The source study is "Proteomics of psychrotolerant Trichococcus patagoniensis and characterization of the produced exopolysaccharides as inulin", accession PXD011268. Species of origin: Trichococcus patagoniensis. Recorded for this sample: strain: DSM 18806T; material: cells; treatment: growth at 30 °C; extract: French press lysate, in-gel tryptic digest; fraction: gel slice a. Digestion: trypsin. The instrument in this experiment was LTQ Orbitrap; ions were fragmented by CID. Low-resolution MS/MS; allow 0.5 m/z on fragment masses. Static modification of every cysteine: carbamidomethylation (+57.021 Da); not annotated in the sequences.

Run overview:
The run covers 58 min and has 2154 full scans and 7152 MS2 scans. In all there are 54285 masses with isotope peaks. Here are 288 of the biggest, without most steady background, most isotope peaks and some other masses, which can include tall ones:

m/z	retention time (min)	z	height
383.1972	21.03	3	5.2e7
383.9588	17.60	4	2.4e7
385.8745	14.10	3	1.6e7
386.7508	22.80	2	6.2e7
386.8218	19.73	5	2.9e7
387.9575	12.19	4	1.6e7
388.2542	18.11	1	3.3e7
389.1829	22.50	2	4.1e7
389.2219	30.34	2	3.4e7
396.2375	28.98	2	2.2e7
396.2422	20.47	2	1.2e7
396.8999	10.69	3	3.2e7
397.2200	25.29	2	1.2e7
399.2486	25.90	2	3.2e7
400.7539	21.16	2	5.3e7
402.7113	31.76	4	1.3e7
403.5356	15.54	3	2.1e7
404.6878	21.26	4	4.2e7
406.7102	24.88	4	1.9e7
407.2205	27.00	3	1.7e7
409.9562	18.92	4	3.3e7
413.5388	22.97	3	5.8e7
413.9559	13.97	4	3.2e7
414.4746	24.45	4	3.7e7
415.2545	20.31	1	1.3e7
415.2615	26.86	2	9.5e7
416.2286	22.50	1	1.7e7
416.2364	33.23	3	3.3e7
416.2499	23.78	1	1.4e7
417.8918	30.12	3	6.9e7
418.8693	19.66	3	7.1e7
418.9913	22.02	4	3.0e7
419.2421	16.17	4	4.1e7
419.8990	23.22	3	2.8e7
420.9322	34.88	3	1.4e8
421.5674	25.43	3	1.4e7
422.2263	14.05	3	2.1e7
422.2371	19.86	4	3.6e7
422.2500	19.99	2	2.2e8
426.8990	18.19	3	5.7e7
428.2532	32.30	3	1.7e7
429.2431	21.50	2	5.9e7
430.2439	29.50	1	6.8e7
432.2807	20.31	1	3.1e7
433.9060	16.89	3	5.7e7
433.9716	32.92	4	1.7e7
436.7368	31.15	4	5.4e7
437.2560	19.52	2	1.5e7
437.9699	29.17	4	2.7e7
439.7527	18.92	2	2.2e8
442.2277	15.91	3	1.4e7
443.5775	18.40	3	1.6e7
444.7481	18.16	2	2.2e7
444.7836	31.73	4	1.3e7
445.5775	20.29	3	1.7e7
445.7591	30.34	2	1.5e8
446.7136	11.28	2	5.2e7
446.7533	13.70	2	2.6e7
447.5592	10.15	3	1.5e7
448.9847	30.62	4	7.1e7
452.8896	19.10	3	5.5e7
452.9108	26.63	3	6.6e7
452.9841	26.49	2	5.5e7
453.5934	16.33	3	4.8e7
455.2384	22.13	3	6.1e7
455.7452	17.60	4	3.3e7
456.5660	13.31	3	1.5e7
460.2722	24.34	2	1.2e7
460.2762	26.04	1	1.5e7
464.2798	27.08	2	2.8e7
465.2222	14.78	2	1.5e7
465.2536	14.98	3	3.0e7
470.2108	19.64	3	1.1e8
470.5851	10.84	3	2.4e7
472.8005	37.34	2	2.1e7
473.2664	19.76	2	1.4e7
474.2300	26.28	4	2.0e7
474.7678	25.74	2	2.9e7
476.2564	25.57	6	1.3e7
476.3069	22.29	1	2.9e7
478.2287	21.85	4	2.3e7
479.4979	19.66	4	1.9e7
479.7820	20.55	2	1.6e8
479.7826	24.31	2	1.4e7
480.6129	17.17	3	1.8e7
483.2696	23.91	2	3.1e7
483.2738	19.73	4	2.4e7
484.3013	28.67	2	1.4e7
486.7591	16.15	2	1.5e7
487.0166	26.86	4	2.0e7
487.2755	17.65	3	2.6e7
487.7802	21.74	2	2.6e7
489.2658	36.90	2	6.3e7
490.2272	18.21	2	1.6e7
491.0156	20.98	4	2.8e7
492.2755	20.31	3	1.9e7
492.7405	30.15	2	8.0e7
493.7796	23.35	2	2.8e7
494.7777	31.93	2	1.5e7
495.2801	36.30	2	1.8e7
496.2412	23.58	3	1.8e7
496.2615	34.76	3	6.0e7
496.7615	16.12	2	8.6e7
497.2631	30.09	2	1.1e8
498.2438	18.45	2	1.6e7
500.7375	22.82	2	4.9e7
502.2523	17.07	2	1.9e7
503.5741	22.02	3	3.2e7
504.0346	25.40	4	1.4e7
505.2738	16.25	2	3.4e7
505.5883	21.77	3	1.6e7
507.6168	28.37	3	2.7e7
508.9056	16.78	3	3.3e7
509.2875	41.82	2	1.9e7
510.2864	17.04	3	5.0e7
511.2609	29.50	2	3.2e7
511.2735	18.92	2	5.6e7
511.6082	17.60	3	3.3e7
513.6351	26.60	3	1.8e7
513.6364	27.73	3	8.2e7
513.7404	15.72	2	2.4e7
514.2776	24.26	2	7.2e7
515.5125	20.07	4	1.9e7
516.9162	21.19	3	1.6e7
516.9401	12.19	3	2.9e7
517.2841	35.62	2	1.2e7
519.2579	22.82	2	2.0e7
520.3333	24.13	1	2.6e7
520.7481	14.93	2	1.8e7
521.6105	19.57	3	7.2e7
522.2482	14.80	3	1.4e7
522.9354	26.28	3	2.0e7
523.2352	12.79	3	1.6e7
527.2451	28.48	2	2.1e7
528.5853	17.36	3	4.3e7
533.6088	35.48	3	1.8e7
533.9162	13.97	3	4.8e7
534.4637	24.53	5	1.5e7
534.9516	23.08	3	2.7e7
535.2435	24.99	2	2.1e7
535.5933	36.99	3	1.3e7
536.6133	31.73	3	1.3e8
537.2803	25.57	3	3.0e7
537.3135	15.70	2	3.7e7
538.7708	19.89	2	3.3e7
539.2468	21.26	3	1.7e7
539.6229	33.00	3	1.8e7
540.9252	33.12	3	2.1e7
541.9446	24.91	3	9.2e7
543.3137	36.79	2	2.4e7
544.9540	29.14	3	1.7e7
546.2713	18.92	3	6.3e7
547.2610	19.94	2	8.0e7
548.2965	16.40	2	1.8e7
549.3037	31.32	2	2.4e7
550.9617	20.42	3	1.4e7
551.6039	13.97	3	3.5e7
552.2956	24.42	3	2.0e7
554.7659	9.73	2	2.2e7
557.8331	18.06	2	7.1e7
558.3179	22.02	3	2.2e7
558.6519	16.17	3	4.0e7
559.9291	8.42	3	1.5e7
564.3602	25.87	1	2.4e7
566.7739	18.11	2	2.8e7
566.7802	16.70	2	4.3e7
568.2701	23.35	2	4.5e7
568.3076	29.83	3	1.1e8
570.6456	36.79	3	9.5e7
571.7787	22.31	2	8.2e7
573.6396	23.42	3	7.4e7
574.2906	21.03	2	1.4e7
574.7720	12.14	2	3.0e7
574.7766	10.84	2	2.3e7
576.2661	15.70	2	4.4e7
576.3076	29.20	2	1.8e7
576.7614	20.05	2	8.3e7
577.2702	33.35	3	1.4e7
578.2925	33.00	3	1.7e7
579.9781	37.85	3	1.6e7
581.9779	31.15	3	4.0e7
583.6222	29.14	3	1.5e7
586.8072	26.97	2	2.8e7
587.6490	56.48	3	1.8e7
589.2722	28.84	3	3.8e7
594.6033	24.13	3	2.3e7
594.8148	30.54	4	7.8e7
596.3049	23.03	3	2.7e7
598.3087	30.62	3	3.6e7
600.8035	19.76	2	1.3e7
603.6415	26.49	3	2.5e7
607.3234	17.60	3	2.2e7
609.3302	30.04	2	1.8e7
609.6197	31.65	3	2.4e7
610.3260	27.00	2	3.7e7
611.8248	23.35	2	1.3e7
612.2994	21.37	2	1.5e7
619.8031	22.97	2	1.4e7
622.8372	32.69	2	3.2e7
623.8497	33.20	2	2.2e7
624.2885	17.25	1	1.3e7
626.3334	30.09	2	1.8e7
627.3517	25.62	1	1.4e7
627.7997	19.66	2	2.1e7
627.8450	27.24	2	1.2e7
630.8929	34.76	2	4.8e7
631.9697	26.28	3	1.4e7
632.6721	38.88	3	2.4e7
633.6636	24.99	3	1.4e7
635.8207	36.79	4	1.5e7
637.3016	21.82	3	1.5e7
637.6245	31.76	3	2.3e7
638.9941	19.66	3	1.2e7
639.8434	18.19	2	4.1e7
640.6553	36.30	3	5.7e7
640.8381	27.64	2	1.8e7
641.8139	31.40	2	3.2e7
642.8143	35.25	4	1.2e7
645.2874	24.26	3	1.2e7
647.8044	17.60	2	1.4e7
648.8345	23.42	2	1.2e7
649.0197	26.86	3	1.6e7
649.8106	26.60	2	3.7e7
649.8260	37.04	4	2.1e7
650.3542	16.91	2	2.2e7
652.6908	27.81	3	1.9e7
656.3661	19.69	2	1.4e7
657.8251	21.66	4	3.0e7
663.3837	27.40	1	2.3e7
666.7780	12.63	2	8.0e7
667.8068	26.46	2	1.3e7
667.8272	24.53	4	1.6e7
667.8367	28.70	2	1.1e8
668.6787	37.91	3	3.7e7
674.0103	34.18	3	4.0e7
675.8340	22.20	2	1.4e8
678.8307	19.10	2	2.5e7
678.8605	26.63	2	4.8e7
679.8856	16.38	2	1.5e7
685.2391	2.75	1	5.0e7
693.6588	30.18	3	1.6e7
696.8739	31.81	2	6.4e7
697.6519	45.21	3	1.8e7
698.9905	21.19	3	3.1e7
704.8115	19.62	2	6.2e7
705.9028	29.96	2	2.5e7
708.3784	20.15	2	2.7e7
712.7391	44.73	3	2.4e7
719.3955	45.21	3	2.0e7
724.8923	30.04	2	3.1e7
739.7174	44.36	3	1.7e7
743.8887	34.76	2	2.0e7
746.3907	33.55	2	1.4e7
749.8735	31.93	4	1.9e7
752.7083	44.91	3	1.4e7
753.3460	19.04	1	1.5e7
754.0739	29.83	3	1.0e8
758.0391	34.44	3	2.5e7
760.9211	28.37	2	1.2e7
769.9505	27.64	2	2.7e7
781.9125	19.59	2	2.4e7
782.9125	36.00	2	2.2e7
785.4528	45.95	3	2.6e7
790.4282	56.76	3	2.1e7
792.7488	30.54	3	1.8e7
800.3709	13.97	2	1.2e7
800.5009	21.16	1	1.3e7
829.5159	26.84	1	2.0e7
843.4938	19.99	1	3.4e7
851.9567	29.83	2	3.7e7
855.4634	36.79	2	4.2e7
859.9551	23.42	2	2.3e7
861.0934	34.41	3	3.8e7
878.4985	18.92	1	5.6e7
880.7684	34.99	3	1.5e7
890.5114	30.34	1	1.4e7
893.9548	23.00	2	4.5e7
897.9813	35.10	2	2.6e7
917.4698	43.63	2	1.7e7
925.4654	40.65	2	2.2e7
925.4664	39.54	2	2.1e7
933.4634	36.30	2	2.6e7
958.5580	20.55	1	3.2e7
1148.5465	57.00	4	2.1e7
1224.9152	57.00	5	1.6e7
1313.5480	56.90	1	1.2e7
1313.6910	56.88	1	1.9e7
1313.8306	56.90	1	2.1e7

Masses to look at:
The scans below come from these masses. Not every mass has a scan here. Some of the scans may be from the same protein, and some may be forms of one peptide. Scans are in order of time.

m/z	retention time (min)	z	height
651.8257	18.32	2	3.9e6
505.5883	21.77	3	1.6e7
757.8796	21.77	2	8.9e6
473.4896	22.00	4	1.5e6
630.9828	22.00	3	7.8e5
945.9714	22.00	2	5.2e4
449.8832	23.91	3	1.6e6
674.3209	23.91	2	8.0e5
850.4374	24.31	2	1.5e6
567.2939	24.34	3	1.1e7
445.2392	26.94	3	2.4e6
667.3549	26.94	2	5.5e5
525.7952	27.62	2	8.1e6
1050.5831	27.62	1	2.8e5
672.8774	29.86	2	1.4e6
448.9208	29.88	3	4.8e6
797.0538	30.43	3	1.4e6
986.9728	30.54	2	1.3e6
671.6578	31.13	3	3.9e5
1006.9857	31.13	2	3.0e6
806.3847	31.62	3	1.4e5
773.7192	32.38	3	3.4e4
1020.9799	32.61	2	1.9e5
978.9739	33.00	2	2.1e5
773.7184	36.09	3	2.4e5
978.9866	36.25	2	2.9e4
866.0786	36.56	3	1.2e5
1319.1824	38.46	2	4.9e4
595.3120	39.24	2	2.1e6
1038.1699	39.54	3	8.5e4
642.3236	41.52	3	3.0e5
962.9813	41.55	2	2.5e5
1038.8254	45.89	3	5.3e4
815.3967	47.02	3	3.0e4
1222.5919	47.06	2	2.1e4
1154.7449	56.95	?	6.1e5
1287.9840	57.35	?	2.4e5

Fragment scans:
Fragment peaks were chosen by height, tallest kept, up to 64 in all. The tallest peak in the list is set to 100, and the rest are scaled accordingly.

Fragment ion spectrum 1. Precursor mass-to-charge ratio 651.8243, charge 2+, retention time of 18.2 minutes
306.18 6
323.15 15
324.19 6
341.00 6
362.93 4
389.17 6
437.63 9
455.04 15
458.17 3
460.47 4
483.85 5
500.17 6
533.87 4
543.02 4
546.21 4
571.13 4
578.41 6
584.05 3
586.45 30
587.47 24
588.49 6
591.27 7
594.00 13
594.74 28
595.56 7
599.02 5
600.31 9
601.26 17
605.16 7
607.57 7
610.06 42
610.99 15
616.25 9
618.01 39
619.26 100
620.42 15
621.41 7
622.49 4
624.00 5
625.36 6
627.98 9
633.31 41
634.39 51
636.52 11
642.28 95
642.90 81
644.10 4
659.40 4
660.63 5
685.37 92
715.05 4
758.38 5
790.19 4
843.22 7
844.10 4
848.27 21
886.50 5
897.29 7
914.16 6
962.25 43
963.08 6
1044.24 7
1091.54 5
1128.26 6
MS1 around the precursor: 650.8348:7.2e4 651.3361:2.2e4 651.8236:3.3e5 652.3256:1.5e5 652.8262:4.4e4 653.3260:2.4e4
Possible sequences: {"NPENYPQATIR": "99%"}
Fragment assignments: b3-H2O at 323.15, b3 at 341.00, y3 at 389.17, b4 at 455.04, y9²⁺ at 546.21, y5-NH3 at 571.13, y10²⁺ at 594.74, b5-NH3 at 601.26, b5 at 618.01, precursor-H2O²⁺ at 642.90, y6 at 685.37, b6 at 715.05, b7 at 843.22, b7 iso1 at 844.10, y7 at 848.27, b8-NH3 at 897.29, b8 at 914.16, y8 at 962.25, y8 iso1 at 963.08, b10 at 1128.26

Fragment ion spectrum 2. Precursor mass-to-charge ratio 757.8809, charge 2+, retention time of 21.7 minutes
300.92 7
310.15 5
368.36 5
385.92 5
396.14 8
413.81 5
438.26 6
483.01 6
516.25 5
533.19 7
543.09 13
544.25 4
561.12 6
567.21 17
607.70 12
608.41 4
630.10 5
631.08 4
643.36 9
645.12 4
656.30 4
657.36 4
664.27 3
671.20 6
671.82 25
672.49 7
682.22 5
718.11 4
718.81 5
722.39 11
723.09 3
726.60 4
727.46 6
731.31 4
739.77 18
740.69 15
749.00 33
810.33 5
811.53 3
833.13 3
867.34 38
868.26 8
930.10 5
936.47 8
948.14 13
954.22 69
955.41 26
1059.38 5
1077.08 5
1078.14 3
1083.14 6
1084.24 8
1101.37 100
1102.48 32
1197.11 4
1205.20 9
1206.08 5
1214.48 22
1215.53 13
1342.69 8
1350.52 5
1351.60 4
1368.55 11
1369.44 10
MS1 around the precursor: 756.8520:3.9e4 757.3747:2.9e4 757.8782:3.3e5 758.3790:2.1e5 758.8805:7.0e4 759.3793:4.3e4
Possible sequences: {"ATGALFSGQDEKYK": "99%"}
Fragment assignments: b4 at 300.92, y2 at 310.15, b5-H2O at 396.14, y3 at 438.26, a6 at 533.19, b6-H2O at 543.09, b6-H2O iso1 at 544.25, b6 at 561.12, y4 at 567.21, y10²⁺ at 607.70, y11²⁺ at 643.36, y5-H2O at 664.27, y12²⁺ at 671.82, y5 at 682.22, y13²⁺ at 722.39, precursor-H2O²⁺ at 749.00, y6 at 810.33, y7 at 867.34, y7 iso1 at 868.26, y8 at 954.22, y8 iso1 at 955.41, b11-H2O at 1059.38, y9 at 1101.37, y9 iso1 at 1102.48, y10 at 1214.48, y10 iso1 at 1215.53, y12 at 1342.69, b13-H2O at 1350.52, b13 at 1368.55, b13 iso1 at 1369.44

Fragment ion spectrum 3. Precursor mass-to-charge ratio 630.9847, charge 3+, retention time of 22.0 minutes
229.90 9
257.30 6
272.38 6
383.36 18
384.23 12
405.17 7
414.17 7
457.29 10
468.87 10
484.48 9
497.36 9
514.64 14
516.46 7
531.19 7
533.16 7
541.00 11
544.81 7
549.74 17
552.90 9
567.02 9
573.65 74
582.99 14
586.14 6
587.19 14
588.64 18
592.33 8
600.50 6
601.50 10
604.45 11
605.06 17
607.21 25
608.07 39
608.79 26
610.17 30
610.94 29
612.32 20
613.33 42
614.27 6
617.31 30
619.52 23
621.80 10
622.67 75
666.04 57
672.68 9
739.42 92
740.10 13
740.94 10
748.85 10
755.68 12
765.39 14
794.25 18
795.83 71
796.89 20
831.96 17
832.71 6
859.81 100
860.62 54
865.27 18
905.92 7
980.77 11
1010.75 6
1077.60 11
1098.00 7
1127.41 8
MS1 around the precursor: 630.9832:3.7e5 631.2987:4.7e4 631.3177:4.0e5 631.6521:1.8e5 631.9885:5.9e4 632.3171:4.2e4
Possible sequences: {"ATGALFSGQDEKYKGYR": "99%"}
Fragment assignments: b5 at 414.17, y15³⁺ at 573.65, y10-H2O²⁺ at 613.33, y10²⁺ at 622.67, y11²⁺ at 666.04, y12²⁺ at 739.42, b14²⁺ at 748.85, y13²⁺ at 795.83, y15²⁺ at 859.81, b11 at 1077.60

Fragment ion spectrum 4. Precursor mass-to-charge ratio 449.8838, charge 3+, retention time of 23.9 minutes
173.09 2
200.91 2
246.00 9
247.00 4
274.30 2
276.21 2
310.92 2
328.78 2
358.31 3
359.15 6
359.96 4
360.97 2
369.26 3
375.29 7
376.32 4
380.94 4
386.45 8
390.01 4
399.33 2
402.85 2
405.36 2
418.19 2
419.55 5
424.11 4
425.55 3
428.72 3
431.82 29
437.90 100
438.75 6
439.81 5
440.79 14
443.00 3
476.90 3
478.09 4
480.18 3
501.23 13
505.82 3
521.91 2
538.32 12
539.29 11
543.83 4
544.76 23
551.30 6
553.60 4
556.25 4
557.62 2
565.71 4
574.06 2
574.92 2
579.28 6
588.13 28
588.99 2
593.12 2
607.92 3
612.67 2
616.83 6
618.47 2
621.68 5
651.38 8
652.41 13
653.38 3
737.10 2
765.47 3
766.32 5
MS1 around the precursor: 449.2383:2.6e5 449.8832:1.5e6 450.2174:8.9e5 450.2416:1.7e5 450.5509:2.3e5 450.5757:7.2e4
Possible sequences: {"DGSSYTWAVHPK": "99%"}
Fragment assignments: b2 at 173.09, y4 at 480.18, y8²⁺ at 501.23, y9²⁺ at 544.76, y5 at 551.30, y10²⁺ at 588.13, y11²⁺ at 616.83

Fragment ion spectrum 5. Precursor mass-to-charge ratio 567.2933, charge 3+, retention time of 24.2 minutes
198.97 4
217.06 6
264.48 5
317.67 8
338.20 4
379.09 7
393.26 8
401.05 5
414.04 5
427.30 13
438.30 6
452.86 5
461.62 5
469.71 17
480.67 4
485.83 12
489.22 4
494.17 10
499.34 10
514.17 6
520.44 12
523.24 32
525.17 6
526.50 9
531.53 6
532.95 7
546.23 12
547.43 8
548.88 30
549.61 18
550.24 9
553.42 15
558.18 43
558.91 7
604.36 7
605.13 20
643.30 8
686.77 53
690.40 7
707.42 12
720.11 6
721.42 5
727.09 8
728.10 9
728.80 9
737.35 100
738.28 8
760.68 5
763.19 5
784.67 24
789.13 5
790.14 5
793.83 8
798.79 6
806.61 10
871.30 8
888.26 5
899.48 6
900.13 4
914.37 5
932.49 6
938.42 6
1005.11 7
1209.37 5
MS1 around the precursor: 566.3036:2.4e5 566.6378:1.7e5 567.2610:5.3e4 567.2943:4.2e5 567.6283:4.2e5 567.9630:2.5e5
Possible sequences: {"ILTYAVTGGYDEKNR": "99%"}
Fragment assignments: y8²⁺ at 469.71, y9²⁺ or b10²⁺ at 520.44, y4 at 546.23, y11²⁺ at 605.13, y12²⁺ at 686.77, y13-NH3²⁺ or y13-H2O²⁺ at 728.80, y13²⁺ at 737.35, y14²⁺ at 793.83, y8 at 938.42

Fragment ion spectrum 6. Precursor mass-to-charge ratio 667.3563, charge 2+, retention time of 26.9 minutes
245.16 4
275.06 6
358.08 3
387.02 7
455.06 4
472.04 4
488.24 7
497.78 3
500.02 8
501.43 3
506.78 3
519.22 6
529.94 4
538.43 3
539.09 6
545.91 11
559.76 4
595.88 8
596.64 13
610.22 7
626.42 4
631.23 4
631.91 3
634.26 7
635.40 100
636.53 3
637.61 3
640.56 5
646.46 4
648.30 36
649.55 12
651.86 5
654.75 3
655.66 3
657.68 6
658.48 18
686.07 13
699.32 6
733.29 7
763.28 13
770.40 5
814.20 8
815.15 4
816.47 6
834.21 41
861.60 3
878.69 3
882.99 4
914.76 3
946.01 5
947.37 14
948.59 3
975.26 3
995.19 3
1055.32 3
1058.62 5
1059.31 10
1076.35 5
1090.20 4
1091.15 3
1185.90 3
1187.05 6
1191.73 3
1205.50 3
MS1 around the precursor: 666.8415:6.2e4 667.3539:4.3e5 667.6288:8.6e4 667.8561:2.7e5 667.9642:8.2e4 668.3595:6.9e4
Possible sequences: {"AADEIADM[Oxidation]LIKK": "99%"}
Fragment assignments: y2 at 275.06, b4 at 387.02, a5 at 472.04, b5 at 500.02, y10²⁺ at 596.64, y5-NH3 at 631.23, y5 at 648.30, precursor-H2O²⁺ at 658.48, b7 at 686.07, y6 at 763.28, y7 at 834.21, y8 at 947.37, b10 at 1059.31, y9 at 1076.35

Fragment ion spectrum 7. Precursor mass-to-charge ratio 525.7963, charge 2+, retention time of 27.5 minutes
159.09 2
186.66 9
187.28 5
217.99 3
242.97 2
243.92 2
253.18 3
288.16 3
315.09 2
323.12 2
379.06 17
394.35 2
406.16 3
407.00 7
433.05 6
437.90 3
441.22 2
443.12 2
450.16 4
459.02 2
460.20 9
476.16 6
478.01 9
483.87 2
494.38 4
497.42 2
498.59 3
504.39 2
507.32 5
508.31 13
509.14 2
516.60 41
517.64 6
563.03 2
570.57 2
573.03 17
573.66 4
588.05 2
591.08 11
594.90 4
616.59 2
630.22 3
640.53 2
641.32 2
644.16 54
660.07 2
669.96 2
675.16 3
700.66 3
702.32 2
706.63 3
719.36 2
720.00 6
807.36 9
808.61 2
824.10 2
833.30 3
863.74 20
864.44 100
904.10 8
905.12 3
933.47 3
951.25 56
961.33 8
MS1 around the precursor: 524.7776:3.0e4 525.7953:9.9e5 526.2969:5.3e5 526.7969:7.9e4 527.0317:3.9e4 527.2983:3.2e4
Possible sequences: {"VSGYALELAK": "99%"}
Fragment assignments: b2 at 186.66, y2 at 217.99, a4 at 379.06, b4 at 407.00, y4-NH3 at 443.12, y4 at 460.20, y9²⁺ at 476.16, b5 at 478.01, precursor-H2O²⁺ at 516.60, y5 or b6-H2O at 573.03, b6 at 591.08, y6 at 644.16, b7 at 720.00, y7 at 807.36, b8 at 833.30, y8 at 864.44, b9 at 904.10, b9 iso1 at 905.12, y9 at 951.25

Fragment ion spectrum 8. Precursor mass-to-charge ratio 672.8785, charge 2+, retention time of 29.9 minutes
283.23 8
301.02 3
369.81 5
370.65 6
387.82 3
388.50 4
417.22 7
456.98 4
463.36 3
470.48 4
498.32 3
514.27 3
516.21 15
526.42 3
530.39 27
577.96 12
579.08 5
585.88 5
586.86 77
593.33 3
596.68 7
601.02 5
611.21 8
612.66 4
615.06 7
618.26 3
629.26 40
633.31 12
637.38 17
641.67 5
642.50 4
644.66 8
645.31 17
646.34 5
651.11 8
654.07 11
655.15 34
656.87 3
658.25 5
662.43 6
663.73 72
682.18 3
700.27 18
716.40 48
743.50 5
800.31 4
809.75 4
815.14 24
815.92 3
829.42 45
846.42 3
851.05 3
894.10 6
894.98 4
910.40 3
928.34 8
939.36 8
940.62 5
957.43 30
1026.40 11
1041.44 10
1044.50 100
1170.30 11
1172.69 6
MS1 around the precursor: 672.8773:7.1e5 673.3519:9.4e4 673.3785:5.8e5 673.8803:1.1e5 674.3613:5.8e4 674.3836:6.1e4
Possible sequences: {"ATKSQIADLLER": "99%"}
Fragment assignments: b3-H2O at 283.23, b3 at 301.02, y3 at 417.22, b5-H2O at 498.32, b5 at 516.21, y4 at 530.39, y10-H2O²⁺ at 577.96, y10²⁺ at 586.86, b6-H2O at 611.21, b6 at 629.26, y11²⁺ at 637.38, y5 at 645.31, y5 iso1 at 646.34, precursor-H2O²⁺ at 663.73, b7-H2O at 682.18, b7 at 700.27, y6 at 716.40, b8 at 815.14, y7 at 829.42, b9-H2O at 910.40, b9 at 928.34, y8-H2O at 939.36, y8 at 957.43, y9-H2O at 1026.40, b10 at 1041.44, y9 at 1044.50, b11 at 1170.30, y10 at 1172.69

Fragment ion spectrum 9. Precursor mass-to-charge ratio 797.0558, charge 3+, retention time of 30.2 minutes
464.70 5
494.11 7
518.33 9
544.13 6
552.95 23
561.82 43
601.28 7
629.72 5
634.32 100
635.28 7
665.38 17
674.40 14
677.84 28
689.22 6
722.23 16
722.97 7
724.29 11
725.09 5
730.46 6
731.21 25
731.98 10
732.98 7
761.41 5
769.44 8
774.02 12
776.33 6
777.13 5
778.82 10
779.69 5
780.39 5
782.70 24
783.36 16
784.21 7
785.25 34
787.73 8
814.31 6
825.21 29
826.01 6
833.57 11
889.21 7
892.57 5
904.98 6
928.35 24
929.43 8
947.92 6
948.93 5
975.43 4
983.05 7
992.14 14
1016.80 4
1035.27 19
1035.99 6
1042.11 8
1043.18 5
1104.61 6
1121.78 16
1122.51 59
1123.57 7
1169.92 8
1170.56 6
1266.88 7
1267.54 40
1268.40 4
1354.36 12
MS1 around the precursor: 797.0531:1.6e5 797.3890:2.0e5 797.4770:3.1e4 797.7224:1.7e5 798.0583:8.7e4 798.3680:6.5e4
Possible sequences: {"GYREAFTPLSPGANPSYSSPYK": "99%"}
Fragment assignments: y8²⁺ at 464.70, y4 at 494.11, b9²⁺ at 518.33, b10²⁺ at 561.82, y12²⁺ at 634.32, b13-H2O²⁺ at 665.38, b13²⁺ at 674.40, y13²⁺ at 677.84, b14-H2O²⁺ at 722.23, b6 at 724.29, b6 iso1 at 725.09, b14²⁺ at 731.21, y15-H2O²⁺ at 774.02, y15²⁺ at 782.70, b7 at 825.21, b7 iso1 at 826.01, y16²⁺ at 833.57, b17²⁺ at 904.98, y8 at 928.35, y8 iso1 at 929.43, b19²⁺ at 992.14, b21²⁺ at 1121.78, b10 at 1122.51, b10 iso1 at 1123.57, y11 at 1170.56, y12 at 1267.54, y12 iso1 at 1268.40

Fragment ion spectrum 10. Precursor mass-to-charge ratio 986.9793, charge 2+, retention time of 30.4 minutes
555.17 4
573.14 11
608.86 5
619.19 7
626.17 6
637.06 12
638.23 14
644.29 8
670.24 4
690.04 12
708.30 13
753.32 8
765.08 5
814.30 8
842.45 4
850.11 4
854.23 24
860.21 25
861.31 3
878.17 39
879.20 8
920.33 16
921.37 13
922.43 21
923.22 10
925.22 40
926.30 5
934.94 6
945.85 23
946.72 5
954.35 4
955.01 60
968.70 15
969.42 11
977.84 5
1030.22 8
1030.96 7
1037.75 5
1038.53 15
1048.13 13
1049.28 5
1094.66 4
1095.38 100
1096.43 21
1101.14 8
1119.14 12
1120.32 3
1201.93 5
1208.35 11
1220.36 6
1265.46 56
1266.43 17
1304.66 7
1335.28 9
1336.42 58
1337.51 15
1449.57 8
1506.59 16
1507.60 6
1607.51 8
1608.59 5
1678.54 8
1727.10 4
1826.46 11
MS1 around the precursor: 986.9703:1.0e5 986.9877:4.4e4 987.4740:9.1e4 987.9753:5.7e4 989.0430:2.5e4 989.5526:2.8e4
Possible sequences: {"MM[Dioxidation]ATGIAGIGLATDSM[Oxidation]SAVK": "70%", "M[Dioxidation]MATGIAGIGLATDSM[Oxidation]SAVK": "15%"}
Fragment assignments, taking the likeliest candidate: b6-H2O at 619.19, b6 at 637.06, y6 at 638.23, b7-H2O at 690.04, b7 at 708.30, y7 at 753.32, b8 at 765.08, a9 at 850.11, y8 at 854.23, b9-H2O at 860.21, b9-H2O iso1 at 861.31, b9 at 878.17, b9 iso1 at 879.20, y9 at 925.22, y9 iso1 at 926.30, precursor-H2O²⁺ at 977.84, b11-H2O at 1030.22, y10 at 1038.53, b11 at 1048.13, b11 iso1 at 1049.28, y11 at 1095.38, y11 iso1 at 1096.43, b12 at 1119.14, b12 iso1 at 1120.32, y12 at 1208.35, b13 at 1220.36, y13 at 1265.46, y13 iso1 at 1266.43, b14 at 1335.28, y14 at 1336.42, y14 iso1 at 1337.51, y15 at 1449.57, y16 at 1506.59, y16 iso1 at 1507.60, y17 at 1607.51, y17 iso1 at 1608.59, y18 at 1678.54, b19 at 1826.46

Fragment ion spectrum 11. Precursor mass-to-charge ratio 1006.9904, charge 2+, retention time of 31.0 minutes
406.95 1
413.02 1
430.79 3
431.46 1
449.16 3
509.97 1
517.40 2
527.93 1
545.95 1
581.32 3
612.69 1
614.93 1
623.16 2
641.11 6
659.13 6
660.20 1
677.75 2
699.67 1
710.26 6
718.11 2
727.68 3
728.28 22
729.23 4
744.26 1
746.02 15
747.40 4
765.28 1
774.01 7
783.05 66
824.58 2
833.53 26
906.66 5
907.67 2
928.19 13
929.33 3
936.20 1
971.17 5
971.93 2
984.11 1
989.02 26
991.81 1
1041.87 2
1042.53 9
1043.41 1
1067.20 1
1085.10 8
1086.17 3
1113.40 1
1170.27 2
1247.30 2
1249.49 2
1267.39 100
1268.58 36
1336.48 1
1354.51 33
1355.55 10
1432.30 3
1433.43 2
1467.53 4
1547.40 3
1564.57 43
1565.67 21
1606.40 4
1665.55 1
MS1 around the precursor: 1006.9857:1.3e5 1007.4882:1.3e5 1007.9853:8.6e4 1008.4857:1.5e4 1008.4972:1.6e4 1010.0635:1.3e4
Compared with scan 9, this peptide measures about 376.18 Da lighter. The peaks in common include scan 9's y8, y11, y12, y15²⁺ and y16²⁺. Shifted by that mass: scan 9's b7 to 449.16 (b4 here), b10 to 746.02 (b7 here).
Possible sequences: {"EAFTPLSPGANPSYSSPYK": "99%"}
Fragment assignments: b4 at 449.16, y5 at 581.32, b6-H2O at 641.11, b6 at 659.13, b6 iso1 at 660.20, b7-H2O at 728.28, b7-H2O iso1 at 729.23, b7 at 746.02, y15²⁺ at 783.05, y16²⁺ at 833.53, y17²⁺ at 906.66, y8 at 928.19, y8 iso1 at 929.33, b10 at 971.17, y9 at 1042.53, y9 iso1 at 1043.41, b11 at 1085.10, b11 iso1 at 1086.17, y11 at 1170.27, y12 at 1267.39, y12 iso1 at 1268.58, y13 at 1354.51, y13 iso1 at 1355.55, b14 at 1432.30, b14 iso1 at 1433.43, y14 at 1467.53, y15-NH3 at 1547.40, y15 at 1564.57, y15 iso1 at 1565.67, b16 at 1606.40

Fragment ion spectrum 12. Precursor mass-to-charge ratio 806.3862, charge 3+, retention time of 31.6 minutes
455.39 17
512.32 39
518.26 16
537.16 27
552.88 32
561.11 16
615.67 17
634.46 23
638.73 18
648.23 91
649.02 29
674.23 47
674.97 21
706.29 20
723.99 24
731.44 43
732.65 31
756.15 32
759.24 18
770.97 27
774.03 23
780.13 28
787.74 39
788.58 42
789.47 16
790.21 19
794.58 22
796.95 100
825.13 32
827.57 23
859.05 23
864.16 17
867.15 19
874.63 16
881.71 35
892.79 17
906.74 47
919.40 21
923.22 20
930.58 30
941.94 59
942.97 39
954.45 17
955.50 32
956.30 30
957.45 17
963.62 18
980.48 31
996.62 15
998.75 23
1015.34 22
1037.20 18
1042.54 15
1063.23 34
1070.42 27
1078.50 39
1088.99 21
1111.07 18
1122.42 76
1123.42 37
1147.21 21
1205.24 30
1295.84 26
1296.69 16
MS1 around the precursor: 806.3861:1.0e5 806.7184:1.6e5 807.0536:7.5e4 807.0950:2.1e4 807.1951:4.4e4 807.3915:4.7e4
Possible sequences: {"GYREAFTPLSPGANPS[Formyl]YSSPYK": "15%", "GYREAFTPLSPGANPSYS[Formyl]SPYK": "10%", "GYREAFTPLSPGANPSYSS[Formyl]PYK": "10%"}
Fragment assignments, taking the likeliest candidate: b9²⁺ at 518.26, b12²⁺ at 638.73, y12²⁺ at 648.23, b13²⁺ at 674.23, b6-H2O at 706.29, b14²⁺ at 731.44, b15-H2O²⁺ at 770.97, b15²⁺ at 780.13, y15²⁺ at 796.95, b7 at 825.13, y9 at 1070.42, b10 at 1122.42, b10 iso1 at 1123.42

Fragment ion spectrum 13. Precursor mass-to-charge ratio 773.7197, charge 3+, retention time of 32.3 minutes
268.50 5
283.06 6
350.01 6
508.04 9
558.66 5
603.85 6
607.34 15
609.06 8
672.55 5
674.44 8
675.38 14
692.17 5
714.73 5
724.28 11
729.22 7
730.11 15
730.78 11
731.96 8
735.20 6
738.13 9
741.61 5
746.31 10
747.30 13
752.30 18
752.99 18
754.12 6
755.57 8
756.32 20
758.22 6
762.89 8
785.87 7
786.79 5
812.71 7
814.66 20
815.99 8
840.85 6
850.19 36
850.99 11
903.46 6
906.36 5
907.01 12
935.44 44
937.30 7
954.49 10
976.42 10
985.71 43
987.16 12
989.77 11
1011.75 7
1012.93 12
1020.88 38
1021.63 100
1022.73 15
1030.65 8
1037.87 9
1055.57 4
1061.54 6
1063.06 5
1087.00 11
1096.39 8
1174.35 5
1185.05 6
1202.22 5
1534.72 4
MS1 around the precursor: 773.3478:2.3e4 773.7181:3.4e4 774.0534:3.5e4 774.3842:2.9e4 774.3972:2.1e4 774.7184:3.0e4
Possible sequences: {"MM[Oxidation]ATGIAGIGLATDSM[Oxidation]SAVKYAK": "75%", "M[Oxidation]MATGIAGIGLATDSM[Oxidation]SAVKYAK": "20%"}
Fragment assignments, taking the likeliest candidate: b3 at 350.01, b5 or b11-H2O²⁺ at 508.04, y11²⁺ at 609.06, b7-H2O at 674.44, y14²⁺ at 729.22, y15²⁺ at 785.87, y16²⁺ at 814.66, y17²⁺ at 850.19, y19²⁺ at 935.44, y20-H2O²⁺ at 976.42, y20²⁺ at 985.71, y21²⁺ at 1020.88, b22²⁺ at 1087.00

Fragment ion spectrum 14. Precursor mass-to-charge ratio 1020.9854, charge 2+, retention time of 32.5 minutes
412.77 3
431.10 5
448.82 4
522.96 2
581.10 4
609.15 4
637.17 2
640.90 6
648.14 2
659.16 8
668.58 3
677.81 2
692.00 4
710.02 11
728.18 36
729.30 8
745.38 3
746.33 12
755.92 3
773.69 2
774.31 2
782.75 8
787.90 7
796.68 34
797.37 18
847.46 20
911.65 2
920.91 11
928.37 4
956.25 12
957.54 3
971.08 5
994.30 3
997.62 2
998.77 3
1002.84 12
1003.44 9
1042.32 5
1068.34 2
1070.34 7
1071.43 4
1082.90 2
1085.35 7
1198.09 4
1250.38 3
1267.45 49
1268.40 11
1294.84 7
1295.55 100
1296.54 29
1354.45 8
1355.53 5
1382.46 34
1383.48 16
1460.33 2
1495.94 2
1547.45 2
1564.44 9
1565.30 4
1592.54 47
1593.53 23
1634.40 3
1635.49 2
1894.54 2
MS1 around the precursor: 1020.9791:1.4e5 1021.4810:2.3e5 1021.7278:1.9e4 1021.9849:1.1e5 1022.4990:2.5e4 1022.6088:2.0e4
Relative to scan 11, this peptide measures about 27.99 Da heavier. Recurring here: scan 11's b6, b7, b11 and y5. Shifted by that mass: that scan's y8 to 956.25, y9 to 1070.34, y12 to 1295.55, y13 to 1382.46, y15 to 1592.54.
Possible sequences: {"EAFTPLSPGANPS[Formyl]YSSPYK": "60%", "EAFTPLSPGANPSYS[Formyl]SPYK": "25%"}
Fragment assignments, taking the likeliest candidate: b4-H2O at 431.10, y5 at 581.10, y12²⁺ at 648.14, b6 at 659.16, b7-H2O at 728.18, b7-H2O iso1 at 729.30, b7 at 746.33, y15²⁺ at 796.68, y16²⁺ at 847.46, y17²⁺ at 920.91, y8 at 956.25, b11-NH3 at 1068.34, y9 at 1070.34, y9 iso1 at 1071.43, b11 at 1085.35, y12 at 1295.55, y12 iso1 at 1296.54, y13 at 1382.46, y13 iso1 at 1383.48, b15 at 1547.45, y15 at 1592.54, y15 iso1 at 1593.53

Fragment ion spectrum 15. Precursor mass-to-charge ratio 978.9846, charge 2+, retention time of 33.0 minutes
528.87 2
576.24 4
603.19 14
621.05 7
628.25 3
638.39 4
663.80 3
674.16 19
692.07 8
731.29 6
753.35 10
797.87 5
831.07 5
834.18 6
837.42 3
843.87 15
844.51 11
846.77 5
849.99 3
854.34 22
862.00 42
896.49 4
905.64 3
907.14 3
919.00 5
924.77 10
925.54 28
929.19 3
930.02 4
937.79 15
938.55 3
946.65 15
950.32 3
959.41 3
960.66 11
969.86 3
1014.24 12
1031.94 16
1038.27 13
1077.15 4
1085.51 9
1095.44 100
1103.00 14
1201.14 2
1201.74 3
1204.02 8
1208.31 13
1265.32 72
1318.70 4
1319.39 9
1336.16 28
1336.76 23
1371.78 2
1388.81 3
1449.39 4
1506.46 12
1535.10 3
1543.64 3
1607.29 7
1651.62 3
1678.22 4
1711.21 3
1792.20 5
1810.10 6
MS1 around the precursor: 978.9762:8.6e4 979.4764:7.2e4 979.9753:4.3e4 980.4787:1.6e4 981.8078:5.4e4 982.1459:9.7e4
Possible sequences: {"M[Oxidation]MATGIAGIGLATDSM[Oxidation]SAVK": "80%", "MM[Oxidation]ATGIAGIGLATDSM[Oxidation]SAVK": "20%"}
Fragment assignments, taking the likeliest candidate: b6-H2O at 603.19, b7-H2O at 674.16, b7 at 692.07, b8-H2O at 731.29, y7 at 753.35, a9 at 834.18, y8 at 854.34, b9 at 862.00, y9-H2O at 907.14, precursor-H2O²⁺ at 969.86, b11-H2O at 1014.24, y10 at 1038.27, b12-H2O at 1085.51, y11 at 1095.44, y12 at 1208.31, y13 at 1265.32, b14 at 1319.39, y15 at 1449.39, y16 at 1506.46

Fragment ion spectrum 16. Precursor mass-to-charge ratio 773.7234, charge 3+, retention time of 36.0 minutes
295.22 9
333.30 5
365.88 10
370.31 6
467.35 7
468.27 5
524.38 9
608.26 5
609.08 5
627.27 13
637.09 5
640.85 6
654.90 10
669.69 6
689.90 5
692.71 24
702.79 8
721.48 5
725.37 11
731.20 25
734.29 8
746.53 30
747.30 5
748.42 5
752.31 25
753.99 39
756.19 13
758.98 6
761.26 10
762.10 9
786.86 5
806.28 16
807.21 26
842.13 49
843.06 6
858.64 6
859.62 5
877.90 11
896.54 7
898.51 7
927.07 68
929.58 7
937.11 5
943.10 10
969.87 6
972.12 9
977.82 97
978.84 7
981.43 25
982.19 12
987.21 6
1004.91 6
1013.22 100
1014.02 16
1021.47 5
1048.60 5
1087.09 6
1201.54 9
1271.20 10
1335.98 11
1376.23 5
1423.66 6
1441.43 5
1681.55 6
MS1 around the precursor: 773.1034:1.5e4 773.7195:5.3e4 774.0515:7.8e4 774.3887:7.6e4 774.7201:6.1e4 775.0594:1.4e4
Possible sequences: {"M[Oxidation]M[Oxidation]ATGIAGIGLATDSMSAVKYAK": "99%"}
Fragment assignments: b3 at 365.88, b11²⁺ at 524.38, y5 at 608.26, y12-H2O²⁺ at 627.27, b6 at 637.09, y13²⁺ at 692.71, b15-H2O²⁺ at 702.79, y14²⁺ at 721.48, y16²⁺ at 806.28, y17²⁺ at 842.13, y18²⁺ at 898.51, y19²⁺ at 927.07, b20²⁺ at 969.87, y20²⁺ at 977.82, y21²⁺ at 1013.22, y12 at 1271.20, y14 at 1441.43

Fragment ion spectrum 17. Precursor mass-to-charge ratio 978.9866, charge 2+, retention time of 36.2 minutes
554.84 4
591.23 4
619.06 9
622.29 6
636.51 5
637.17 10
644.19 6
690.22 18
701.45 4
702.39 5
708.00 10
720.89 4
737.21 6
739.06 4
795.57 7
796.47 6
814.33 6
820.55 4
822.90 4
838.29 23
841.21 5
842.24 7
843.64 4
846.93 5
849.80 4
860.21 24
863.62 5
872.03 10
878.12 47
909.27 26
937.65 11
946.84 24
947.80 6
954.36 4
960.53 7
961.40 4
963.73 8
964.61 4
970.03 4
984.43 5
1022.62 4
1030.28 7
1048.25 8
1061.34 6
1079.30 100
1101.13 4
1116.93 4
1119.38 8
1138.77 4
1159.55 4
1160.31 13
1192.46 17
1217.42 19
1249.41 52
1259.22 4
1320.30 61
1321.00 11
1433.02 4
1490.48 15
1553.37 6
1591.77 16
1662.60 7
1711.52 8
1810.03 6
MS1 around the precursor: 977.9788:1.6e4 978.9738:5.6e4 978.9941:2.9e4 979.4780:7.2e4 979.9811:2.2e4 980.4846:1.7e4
Against scan 16, this peptide measures about 362.19 Da lighter. Recurring here: scan 16's b6. Shifted by that mass: that scan's y12 to 909.27 (y9 here), y14 to 1079.30 (y11 here).
Possible sequences: {"M[Oxidation]M[Oxidation]ATGIAGIGLATDSMSAVK": "90%"}
Fragment assignments: b6-H2O at 619.06, y6 at 622.29, b6 at 637.17, b7-H2O at 690.22, b7 at 708.00, y8 at 838.29, b9-H2O at 860.21, b9 at 878.12, y9 at 909.27, b11-H2O at 1030.28, b11 at 1048.25, y11-H2O at 1061.34, y11 at 1079.30, b12 at 1119.38, y12 at 1192.46, y13 at 1249.41, y14 at 1320.30, y16 at 1490.48, b16 at 1553.37, y17 at 1591.77, y18 at 1662.60, b18 at 1711.52

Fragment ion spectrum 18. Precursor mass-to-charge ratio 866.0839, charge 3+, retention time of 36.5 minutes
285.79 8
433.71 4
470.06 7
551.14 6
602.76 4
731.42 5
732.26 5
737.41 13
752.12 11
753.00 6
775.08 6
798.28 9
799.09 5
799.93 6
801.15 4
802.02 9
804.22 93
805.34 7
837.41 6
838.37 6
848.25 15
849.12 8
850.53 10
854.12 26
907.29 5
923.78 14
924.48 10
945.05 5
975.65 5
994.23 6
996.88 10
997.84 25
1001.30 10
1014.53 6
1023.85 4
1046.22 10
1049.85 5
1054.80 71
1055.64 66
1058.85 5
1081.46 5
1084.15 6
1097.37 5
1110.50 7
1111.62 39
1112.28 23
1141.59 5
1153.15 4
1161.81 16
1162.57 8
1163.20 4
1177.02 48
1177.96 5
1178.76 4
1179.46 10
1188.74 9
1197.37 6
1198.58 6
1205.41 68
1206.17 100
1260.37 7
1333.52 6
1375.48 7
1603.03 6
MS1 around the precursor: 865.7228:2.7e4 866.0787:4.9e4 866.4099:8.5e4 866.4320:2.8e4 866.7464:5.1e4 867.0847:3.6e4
Possible sequences: {"SVSTIDFEDVKDGS[Formyl]SYTWAVHPK": "40%", "SVSTIDFEDVKDGSS[Formyl]YTWAVHPK": "40%", "SVSTIDFEDVKDGSSYT[Formyl]WAVHPK": "5%"}
Fragment assignments, taking the likeliest candidate: y5 at 551.14, y6 at 737.41, y13²⁺ at 752.12, b15²⁺ or y21-H2O³⁺ at 798.28, y14²⁺ at 802.02, y21³⁺ at 804.22, y15-H2O²⁺ at 850.53, y16²⁺ at 923.78, y17²⁺ at 997.84, y8 at 1001.30, b18-H2O²⁺ at 1014.53, y18-H2O²⁺ at 1046.22, y18²⁺ at 1054.80, y19²⁺ at 1111.62, y20-H2O²⁺ at 1153.15, y20²⁺ at 1161.81, b21²⁺ at 1177.02, y21²⁺ at 1205.41, y12 at 1375.48

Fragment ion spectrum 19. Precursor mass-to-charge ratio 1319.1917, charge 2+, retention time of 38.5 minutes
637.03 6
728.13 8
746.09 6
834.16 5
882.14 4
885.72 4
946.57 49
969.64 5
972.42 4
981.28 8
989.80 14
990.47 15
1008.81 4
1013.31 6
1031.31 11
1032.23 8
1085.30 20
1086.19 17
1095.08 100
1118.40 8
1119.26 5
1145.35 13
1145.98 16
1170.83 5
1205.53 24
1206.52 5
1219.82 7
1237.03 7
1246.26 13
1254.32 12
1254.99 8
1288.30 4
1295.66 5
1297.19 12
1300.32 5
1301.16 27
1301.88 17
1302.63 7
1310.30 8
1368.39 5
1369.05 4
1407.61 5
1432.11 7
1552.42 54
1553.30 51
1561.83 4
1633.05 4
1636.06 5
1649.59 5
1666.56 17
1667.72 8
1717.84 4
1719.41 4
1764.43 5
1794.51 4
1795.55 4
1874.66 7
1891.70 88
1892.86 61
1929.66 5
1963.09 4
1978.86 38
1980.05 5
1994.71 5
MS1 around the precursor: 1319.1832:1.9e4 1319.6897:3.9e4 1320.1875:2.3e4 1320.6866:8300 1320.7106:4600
Against scan 11, this peptide measures about 624.40 Da heavier. Shared peaks include that scan's b7 and b11. Moved by the same mass: that scan's y5 to 1205.53 (y12 here), y8 to 1552.42 (y15 here), y9 to 1666.56 (y16 here), y12 to 1891.70 (y19 here), y13 to 1978.86 (y20 here).
Possible sequences: {"EAFTPLSPGANPSYSSPYKGALAALK": "99%"}
Fragment assignments: b7-H2O or y14²⁺ at 728.13, b7 at 746.09, b9-H2O at 882.14, y19²⁺ at 946.57, y20²⁺ at 990.47, y10-H2O at 1013.31, y10 at 1031.31, y10 iso1 at 1032.23, b11 at 1085.30, b11 iso1 at 1086.19, y22²⁺ at 1095.08, y11 at 1118.40, y11 iso1 at 1119.26, y12 at 1205.53, y12 iso1 at 1206.52, b25²⁺ or y25-NH3²⁺ at 1246.26, y25²⁺ at 1254.32, y13 at 1368.39, y15 at 1552.42, y15 iso1 at 1553.30, y16-NH3 at 1649.59, y16 at 1666.56, y16 iso1 at 1667.72, y19-NH3 at 1874.66, y19 at 1891.70, y19 iso1 at 1892.86, y20 at 1978.86, y20 iso1 at 1980.05, b19 at 1994.71

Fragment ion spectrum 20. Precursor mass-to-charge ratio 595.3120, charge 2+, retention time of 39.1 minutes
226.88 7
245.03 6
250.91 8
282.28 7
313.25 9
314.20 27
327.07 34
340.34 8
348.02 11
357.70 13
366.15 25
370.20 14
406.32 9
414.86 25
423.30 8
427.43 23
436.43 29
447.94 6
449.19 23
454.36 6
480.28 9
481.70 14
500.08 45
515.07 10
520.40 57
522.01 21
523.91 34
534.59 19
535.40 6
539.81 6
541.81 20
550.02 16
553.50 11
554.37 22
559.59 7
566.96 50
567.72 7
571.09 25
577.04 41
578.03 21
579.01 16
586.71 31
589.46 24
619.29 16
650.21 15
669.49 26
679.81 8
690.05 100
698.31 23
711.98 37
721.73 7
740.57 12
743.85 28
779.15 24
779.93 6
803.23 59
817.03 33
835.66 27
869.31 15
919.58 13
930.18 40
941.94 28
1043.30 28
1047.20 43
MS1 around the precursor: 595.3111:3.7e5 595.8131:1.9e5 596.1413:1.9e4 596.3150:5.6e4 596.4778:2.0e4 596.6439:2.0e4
Relative to scan 6, the neutral mass is about 144.09 Da lighter. The peaks in common include scan 6's b5. Shifted by that mass: that scan's y7 to 690.05 (y6 here), y8 to 803.23 (y7 here).
Possible sequences: {"AADEIADMLIK": "99%"}
Fragment assignments: b5 at 500.08, y9²⁺ at 523.91, y10²⁺ at 559.59, b6 at 571.09, y6 at 690.05, y7 at 803.23, b8 at 817.03, b9 at 930.18, b10 at 1043.30, y9 at 1047.20

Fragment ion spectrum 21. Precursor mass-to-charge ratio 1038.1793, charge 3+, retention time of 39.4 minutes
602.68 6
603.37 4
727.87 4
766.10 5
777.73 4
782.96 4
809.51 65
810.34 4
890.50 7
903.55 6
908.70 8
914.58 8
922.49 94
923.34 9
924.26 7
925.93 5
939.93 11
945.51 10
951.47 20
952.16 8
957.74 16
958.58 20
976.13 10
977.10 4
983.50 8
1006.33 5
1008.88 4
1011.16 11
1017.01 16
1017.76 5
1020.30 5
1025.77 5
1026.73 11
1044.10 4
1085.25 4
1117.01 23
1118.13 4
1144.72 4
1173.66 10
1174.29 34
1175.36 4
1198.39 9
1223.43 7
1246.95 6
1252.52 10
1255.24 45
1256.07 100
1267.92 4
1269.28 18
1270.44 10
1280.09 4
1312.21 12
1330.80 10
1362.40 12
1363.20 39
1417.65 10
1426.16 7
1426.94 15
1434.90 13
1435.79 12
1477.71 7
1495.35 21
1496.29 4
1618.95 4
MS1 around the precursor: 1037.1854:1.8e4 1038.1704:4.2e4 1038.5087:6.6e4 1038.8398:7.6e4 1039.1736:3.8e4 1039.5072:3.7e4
Possible sequences: {"FLQTLYNM[Oxidation]GNAPEPNM[Oxidation]TLMWNEKLPK": "65%", "FLQTLYNM[Oxidation]GNAPEPNMTLM[Oxidation]WNEKLPK": "25%"}
Fragment assignments, taking the likeliest candidate: b5 at 603.37, y13²⁺ at 809.51, y7 at 914.58, y15²⁺ at 922.49, y24³⁺ at 951.47, y16²⁺ at 957.74, y19²⁺ at 1117.01, y20²⁺ at 1174.29, b10 at 1198.39, b11-NH3 at 1252.52, y21²⁺ at 1256.07, y22²⁺ at 1312.21, y23²⁺ at 1362.40, y24-H2O²⁺ at 1417.65, y24²⁺ at 1426.94, b13-H2O at 1477.71

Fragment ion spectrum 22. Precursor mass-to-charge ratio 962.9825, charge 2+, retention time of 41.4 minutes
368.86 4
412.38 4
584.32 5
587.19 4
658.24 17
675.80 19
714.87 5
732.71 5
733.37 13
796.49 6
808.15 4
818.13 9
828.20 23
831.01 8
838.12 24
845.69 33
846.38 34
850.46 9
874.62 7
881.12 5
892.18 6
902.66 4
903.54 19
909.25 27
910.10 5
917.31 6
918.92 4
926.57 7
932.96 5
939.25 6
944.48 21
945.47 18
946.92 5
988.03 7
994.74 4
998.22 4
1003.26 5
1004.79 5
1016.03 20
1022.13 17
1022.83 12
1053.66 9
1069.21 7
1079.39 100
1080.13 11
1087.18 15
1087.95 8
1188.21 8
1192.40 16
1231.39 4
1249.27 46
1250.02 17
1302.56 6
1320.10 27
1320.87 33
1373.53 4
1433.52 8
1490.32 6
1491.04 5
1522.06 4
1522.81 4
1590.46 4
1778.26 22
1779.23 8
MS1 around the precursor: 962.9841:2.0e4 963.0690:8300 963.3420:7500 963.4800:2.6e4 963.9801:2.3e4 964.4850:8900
Relative to scan 17, the neutral mass is about 32.01 Da lighter. The peaks in common include that scan's y8, y9, y11, y12 and y13. Shifted by that mass: that scan's b9 to 846.38, b12 to 1087.18.
Possible sequences: {"MMATGIAGIGLATDSMSAVK": "99%"}
Fragment assignments: b6-H2O at 587.19, b7-H2O at 658.24, b8 at 733.37, y17²⁺ at 796.49, a9 at 818.13, b9-H2O at 828.20, y8 at 838.12, b9 at 846.38, y9-NH3 at 892.18, b10 at 903.54, y9 at 909.25, y9 iso1 at 910.10, y10 at 1022.13, y11 at 1079.39, b12 at 1087.18, y12 at 1192.40, y13-H2O at 1231.39, y13 at 1249.27, y14-H2O at 1302.56, y14 at 1320.87, b15-NH3 at 1373.53, y15 at 1433.52, b17-H2O at 1590.46

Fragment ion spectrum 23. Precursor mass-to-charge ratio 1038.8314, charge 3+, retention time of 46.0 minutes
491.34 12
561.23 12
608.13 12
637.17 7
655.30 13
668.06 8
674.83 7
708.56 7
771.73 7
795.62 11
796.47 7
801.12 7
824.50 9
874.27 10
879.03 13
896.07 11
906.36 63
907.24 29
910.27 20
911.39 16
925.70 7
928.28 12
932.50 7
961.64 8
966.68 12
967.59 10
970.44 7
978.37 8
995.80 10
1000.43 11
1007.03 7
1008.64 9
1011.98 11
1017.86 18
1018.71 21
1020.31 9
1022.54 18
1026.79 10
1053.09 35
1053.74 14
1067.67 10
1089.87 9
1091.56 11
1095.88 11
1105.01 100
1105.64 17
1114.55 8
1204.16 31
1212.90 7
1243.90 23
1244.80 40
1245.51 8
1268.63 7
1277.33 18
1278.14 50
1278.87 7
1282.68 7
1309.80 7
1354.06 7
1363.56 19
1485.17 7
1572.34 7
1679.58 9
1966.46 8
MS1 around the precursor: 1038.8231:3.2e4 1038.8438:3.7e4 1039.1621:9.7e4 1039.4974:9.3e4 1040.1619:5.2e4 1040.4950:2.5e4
Possible sequences: {"VVRDEEGFPIDYVVEGEQFPTFGNNEK": "90%"}
Fragment assignments: y5 at 561.23, b14-H2O²⁺ at 801.12, b15²⁺ at 874.27, y8 at 906.36, y8 iso1 at 907.24, b8 at 932.50, b18-H2O²⁺ at 1022.54, y9 at 1053.09, b19-H2O²⁺ at 1095.88, b19²⁺ at 1105.01, a10 at 1114.55, b21²⁺ at 1204.16, b22-H2O²⁺ at 1268.63, b24-H2O²⁺ at 1354.06, b24²⁺ at 1363.56, b26²⁺ at 1485.17

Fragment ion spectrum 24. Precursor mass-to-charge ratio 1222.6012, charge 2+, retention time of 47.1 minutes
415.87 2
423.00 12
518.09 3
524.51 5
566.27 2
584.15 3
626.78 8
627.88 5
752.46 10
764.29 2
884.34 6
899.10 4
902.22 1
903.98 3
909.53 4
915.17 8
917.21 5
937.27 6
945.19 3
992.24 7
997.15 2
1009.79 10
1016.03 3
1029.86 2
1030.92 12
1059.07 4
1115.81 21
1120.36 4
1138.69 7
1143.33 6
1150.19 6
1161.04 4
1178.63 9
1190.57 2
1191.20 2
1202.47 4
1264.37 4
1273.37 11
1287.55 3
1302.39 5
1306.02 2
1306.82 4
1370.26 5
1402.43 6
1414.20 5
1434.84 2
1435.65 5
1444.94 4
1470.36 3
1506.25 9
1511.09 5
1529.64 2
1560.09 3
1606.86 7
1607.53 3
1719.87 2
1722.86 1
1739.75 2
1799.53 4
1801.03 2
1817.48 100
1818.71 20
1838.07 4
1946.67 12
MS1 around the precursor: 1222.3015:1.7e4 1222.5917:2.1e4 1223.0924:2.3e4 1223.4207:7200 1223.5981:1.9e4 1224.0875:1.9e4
Possible sequences: {"VIDGLEPITAEYLDYDTLM[Oxidation]EK": "99%"}
Fragment assignments: y3 at 423.00, y4-H2O at 518.09, y6 at 752.46, y15²⁺ at 909.53, y7 at 915.17, y17²⁺ at 1030.92, y18²⁺ at 1059.07, b11-H2O at 1120.36, y9 at 1143.33, a12 at 1273.37, y11 at 1435.65, y12 at 1506.25, b14 at 1529.64, y13 at 1607.53, y15-H2O at 1799.53, y15 at 1817.48, y16 at 1946.67

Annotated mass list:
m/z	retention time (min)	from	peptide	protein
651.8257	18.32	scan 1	NPENYPQATIR	Formate acetyltransferase (A0A2T5IM95)
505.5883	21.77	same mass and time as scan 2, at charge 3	ATGALFSGQDEKYK	Formate acetyltransferase (A0A2T5IM95)
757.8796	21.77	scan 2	ATGALFSGQDEKYK	Formate acetyltransferase (A0A2T5IM95)
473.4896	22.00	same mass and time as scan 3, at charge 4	ATGALFSGQDEKYKGYR	Formate acetyltransferase (A0A2T5IM95)
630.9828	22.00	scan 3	ATGALFSGQDEKYKGYR	Formate acetyltransferase (A0A2T5IM95)
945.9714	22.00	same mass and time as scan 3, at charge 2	ATGALFSGQDEKYKGYR	Formate acetyltransferase (A0A2T5IM95)
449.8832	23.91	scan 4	DGSSYTWAVHPK	Formate acetyltransferase (A0A2T5IM95)
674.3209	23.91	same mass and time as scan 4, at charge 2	DGSSYTWAVHPK	Formate acetyltransferase (A0A2T5IM95)
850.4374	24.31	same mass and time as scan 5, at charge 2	ILTYAVTGGYDEKNR	Formate acetyltransferase (A0A2T5IM95)
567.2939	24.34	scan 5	ILTYAVTGGYDEKNR	Formate acetyltransferase (A0A2T5IM95)
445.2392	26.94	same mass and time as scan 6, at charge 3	AADEIADM[Oxidation]LIKK	Formate acetyltransferase (A0A2T5IM95)
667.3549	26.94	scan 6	AADEIADM[Oxidation]LIKK	Formate acetyltransferase (A0A2T5IM95)
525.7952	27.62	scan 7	VSGYALELAK	Formate acetyltransferase (A0A2T5IM95)
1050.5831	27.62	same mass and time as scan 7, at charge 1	VSGYALELAK	Formate acetyltransferase (A0A2T5IM95)
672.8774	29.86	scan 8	ATKSQIADLLER	Formate acetyltransferase (A0A2T5IM95)
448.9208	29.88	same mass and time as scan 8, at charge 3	ATKSQIADLLER	Formate acetyltransferase (A0A2T5IM95)
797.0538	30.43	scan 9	GYREAFTPLSPGANPSYSSPYK	Formate acetyltransferase (A0A2T5IM95)
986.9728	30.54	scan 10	MM[Dioxidation]ATGIAGIGLATDSM[Oxidation]SAVK (site uncertain)	Formate acetyltransferase (A0A2T5IM95)
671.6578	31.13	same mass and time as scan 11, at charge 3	EAFTPLSPGANPSYSSPYK	Formate acetyltransferase (A0A2T5IM95)
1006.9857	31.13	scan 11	EAFTPLSPGANPSYSSPYK	Formate acetyltransferase (A0A2T5IM95)
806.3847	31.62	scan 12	GYREAFTPLSPGANPS[Formyl]YSSPYK (only a guess)	Formate acetyltransferase (A0A2T5IM95), if the peptide is right
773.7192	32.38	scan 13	MM[Oxidation]ATGIAGIGLATDSM[Oxidation]SAVKYAK (site uncertain)	Formate acetyltransferase (A0A2T5IM95)
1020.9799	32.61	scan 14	EAFTPLSPGANPS[Formyl]YSSPYK (site uncertain)	Formate acetyltransferase (A0A2T5IM95)
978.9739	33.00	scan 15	M[Oxidation]MATGIAGIGLATDSM[Oxidation]SAVK (site uncertain)	Formate acetyltransferase (A0A2T5IM95)
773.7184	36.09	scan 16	M[Oxidation]M[Oxidation]ATGIAGIGLATDSMSAVKYAK	Formate acetyltransferase (A0A2T5IM95)
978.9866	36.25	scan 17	M[Oxidation]M[Oxidation]ATGIAGIGLATDSMSAVK	Formate acetyltransferase (A0A2T5IM95)
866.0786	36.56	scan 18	SVSTIDFEDVKDGS[Formyl]SYTWAVHPK (site uncertain)	Formate acetyltransferase (A0A2T5IM95)
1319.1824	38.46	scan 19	EAFTPLSPGANPSYSSPYKGALAALK	Formate acetyltransferase (A0A2T5IM95)
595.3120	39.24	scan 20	AADEIADMLIK	Formate acetyltransferase (A0A2T5IM95)
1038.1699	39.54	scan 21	FLQTLYNM[Oxidation]GNAPEPNM[Oxidation]TLMWNEKLPK (site uncertain)	Formate acetyltransferase (A0A2T5IM95)
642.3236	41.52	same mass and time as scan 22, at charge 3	MMATGIAGIGLATDSMSAVK	Formate acetyltransferase (A0A2T5IM95)
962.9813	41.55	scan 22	MMATGIAGIGLATDSMSAVK	Formate acetyltransferase (A0A2T5IM95)
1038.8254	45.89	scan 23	VVRDEEGFPIDYVVEGEQFPTFGNNEK	Formate acetyltransferase (A0A2T5IM95)
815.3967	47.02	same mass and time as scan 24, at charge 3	VIDGLEPITAEYLDYDTLM[Oxidation]EK	Formate acetyltransferase (A0A2T5IM95)
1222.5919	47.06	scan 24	VIDGLEPITAEYLDYDTLM[Oxidation]EK	Formate acetyltransferase (A0A2T5IM95)
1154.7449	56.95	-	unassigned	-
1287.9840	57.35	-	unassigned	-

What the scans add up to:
- Scans 1, 2, 3, 4, 5, 6, 7, 8, 9, 10, 11, 13, 14, 15, 16, 17, 18, 19, 20, 21, 22, 23 and 24: 18 peptides of Formate acetyltransferase (C8U37_10680, A0A2T5IM95). These scans cover residues 346-371, 433-447, 450-470, 513-535, 538-576, 608-673 and 718-750 of its 756 residues. Scan 12 may belong here too.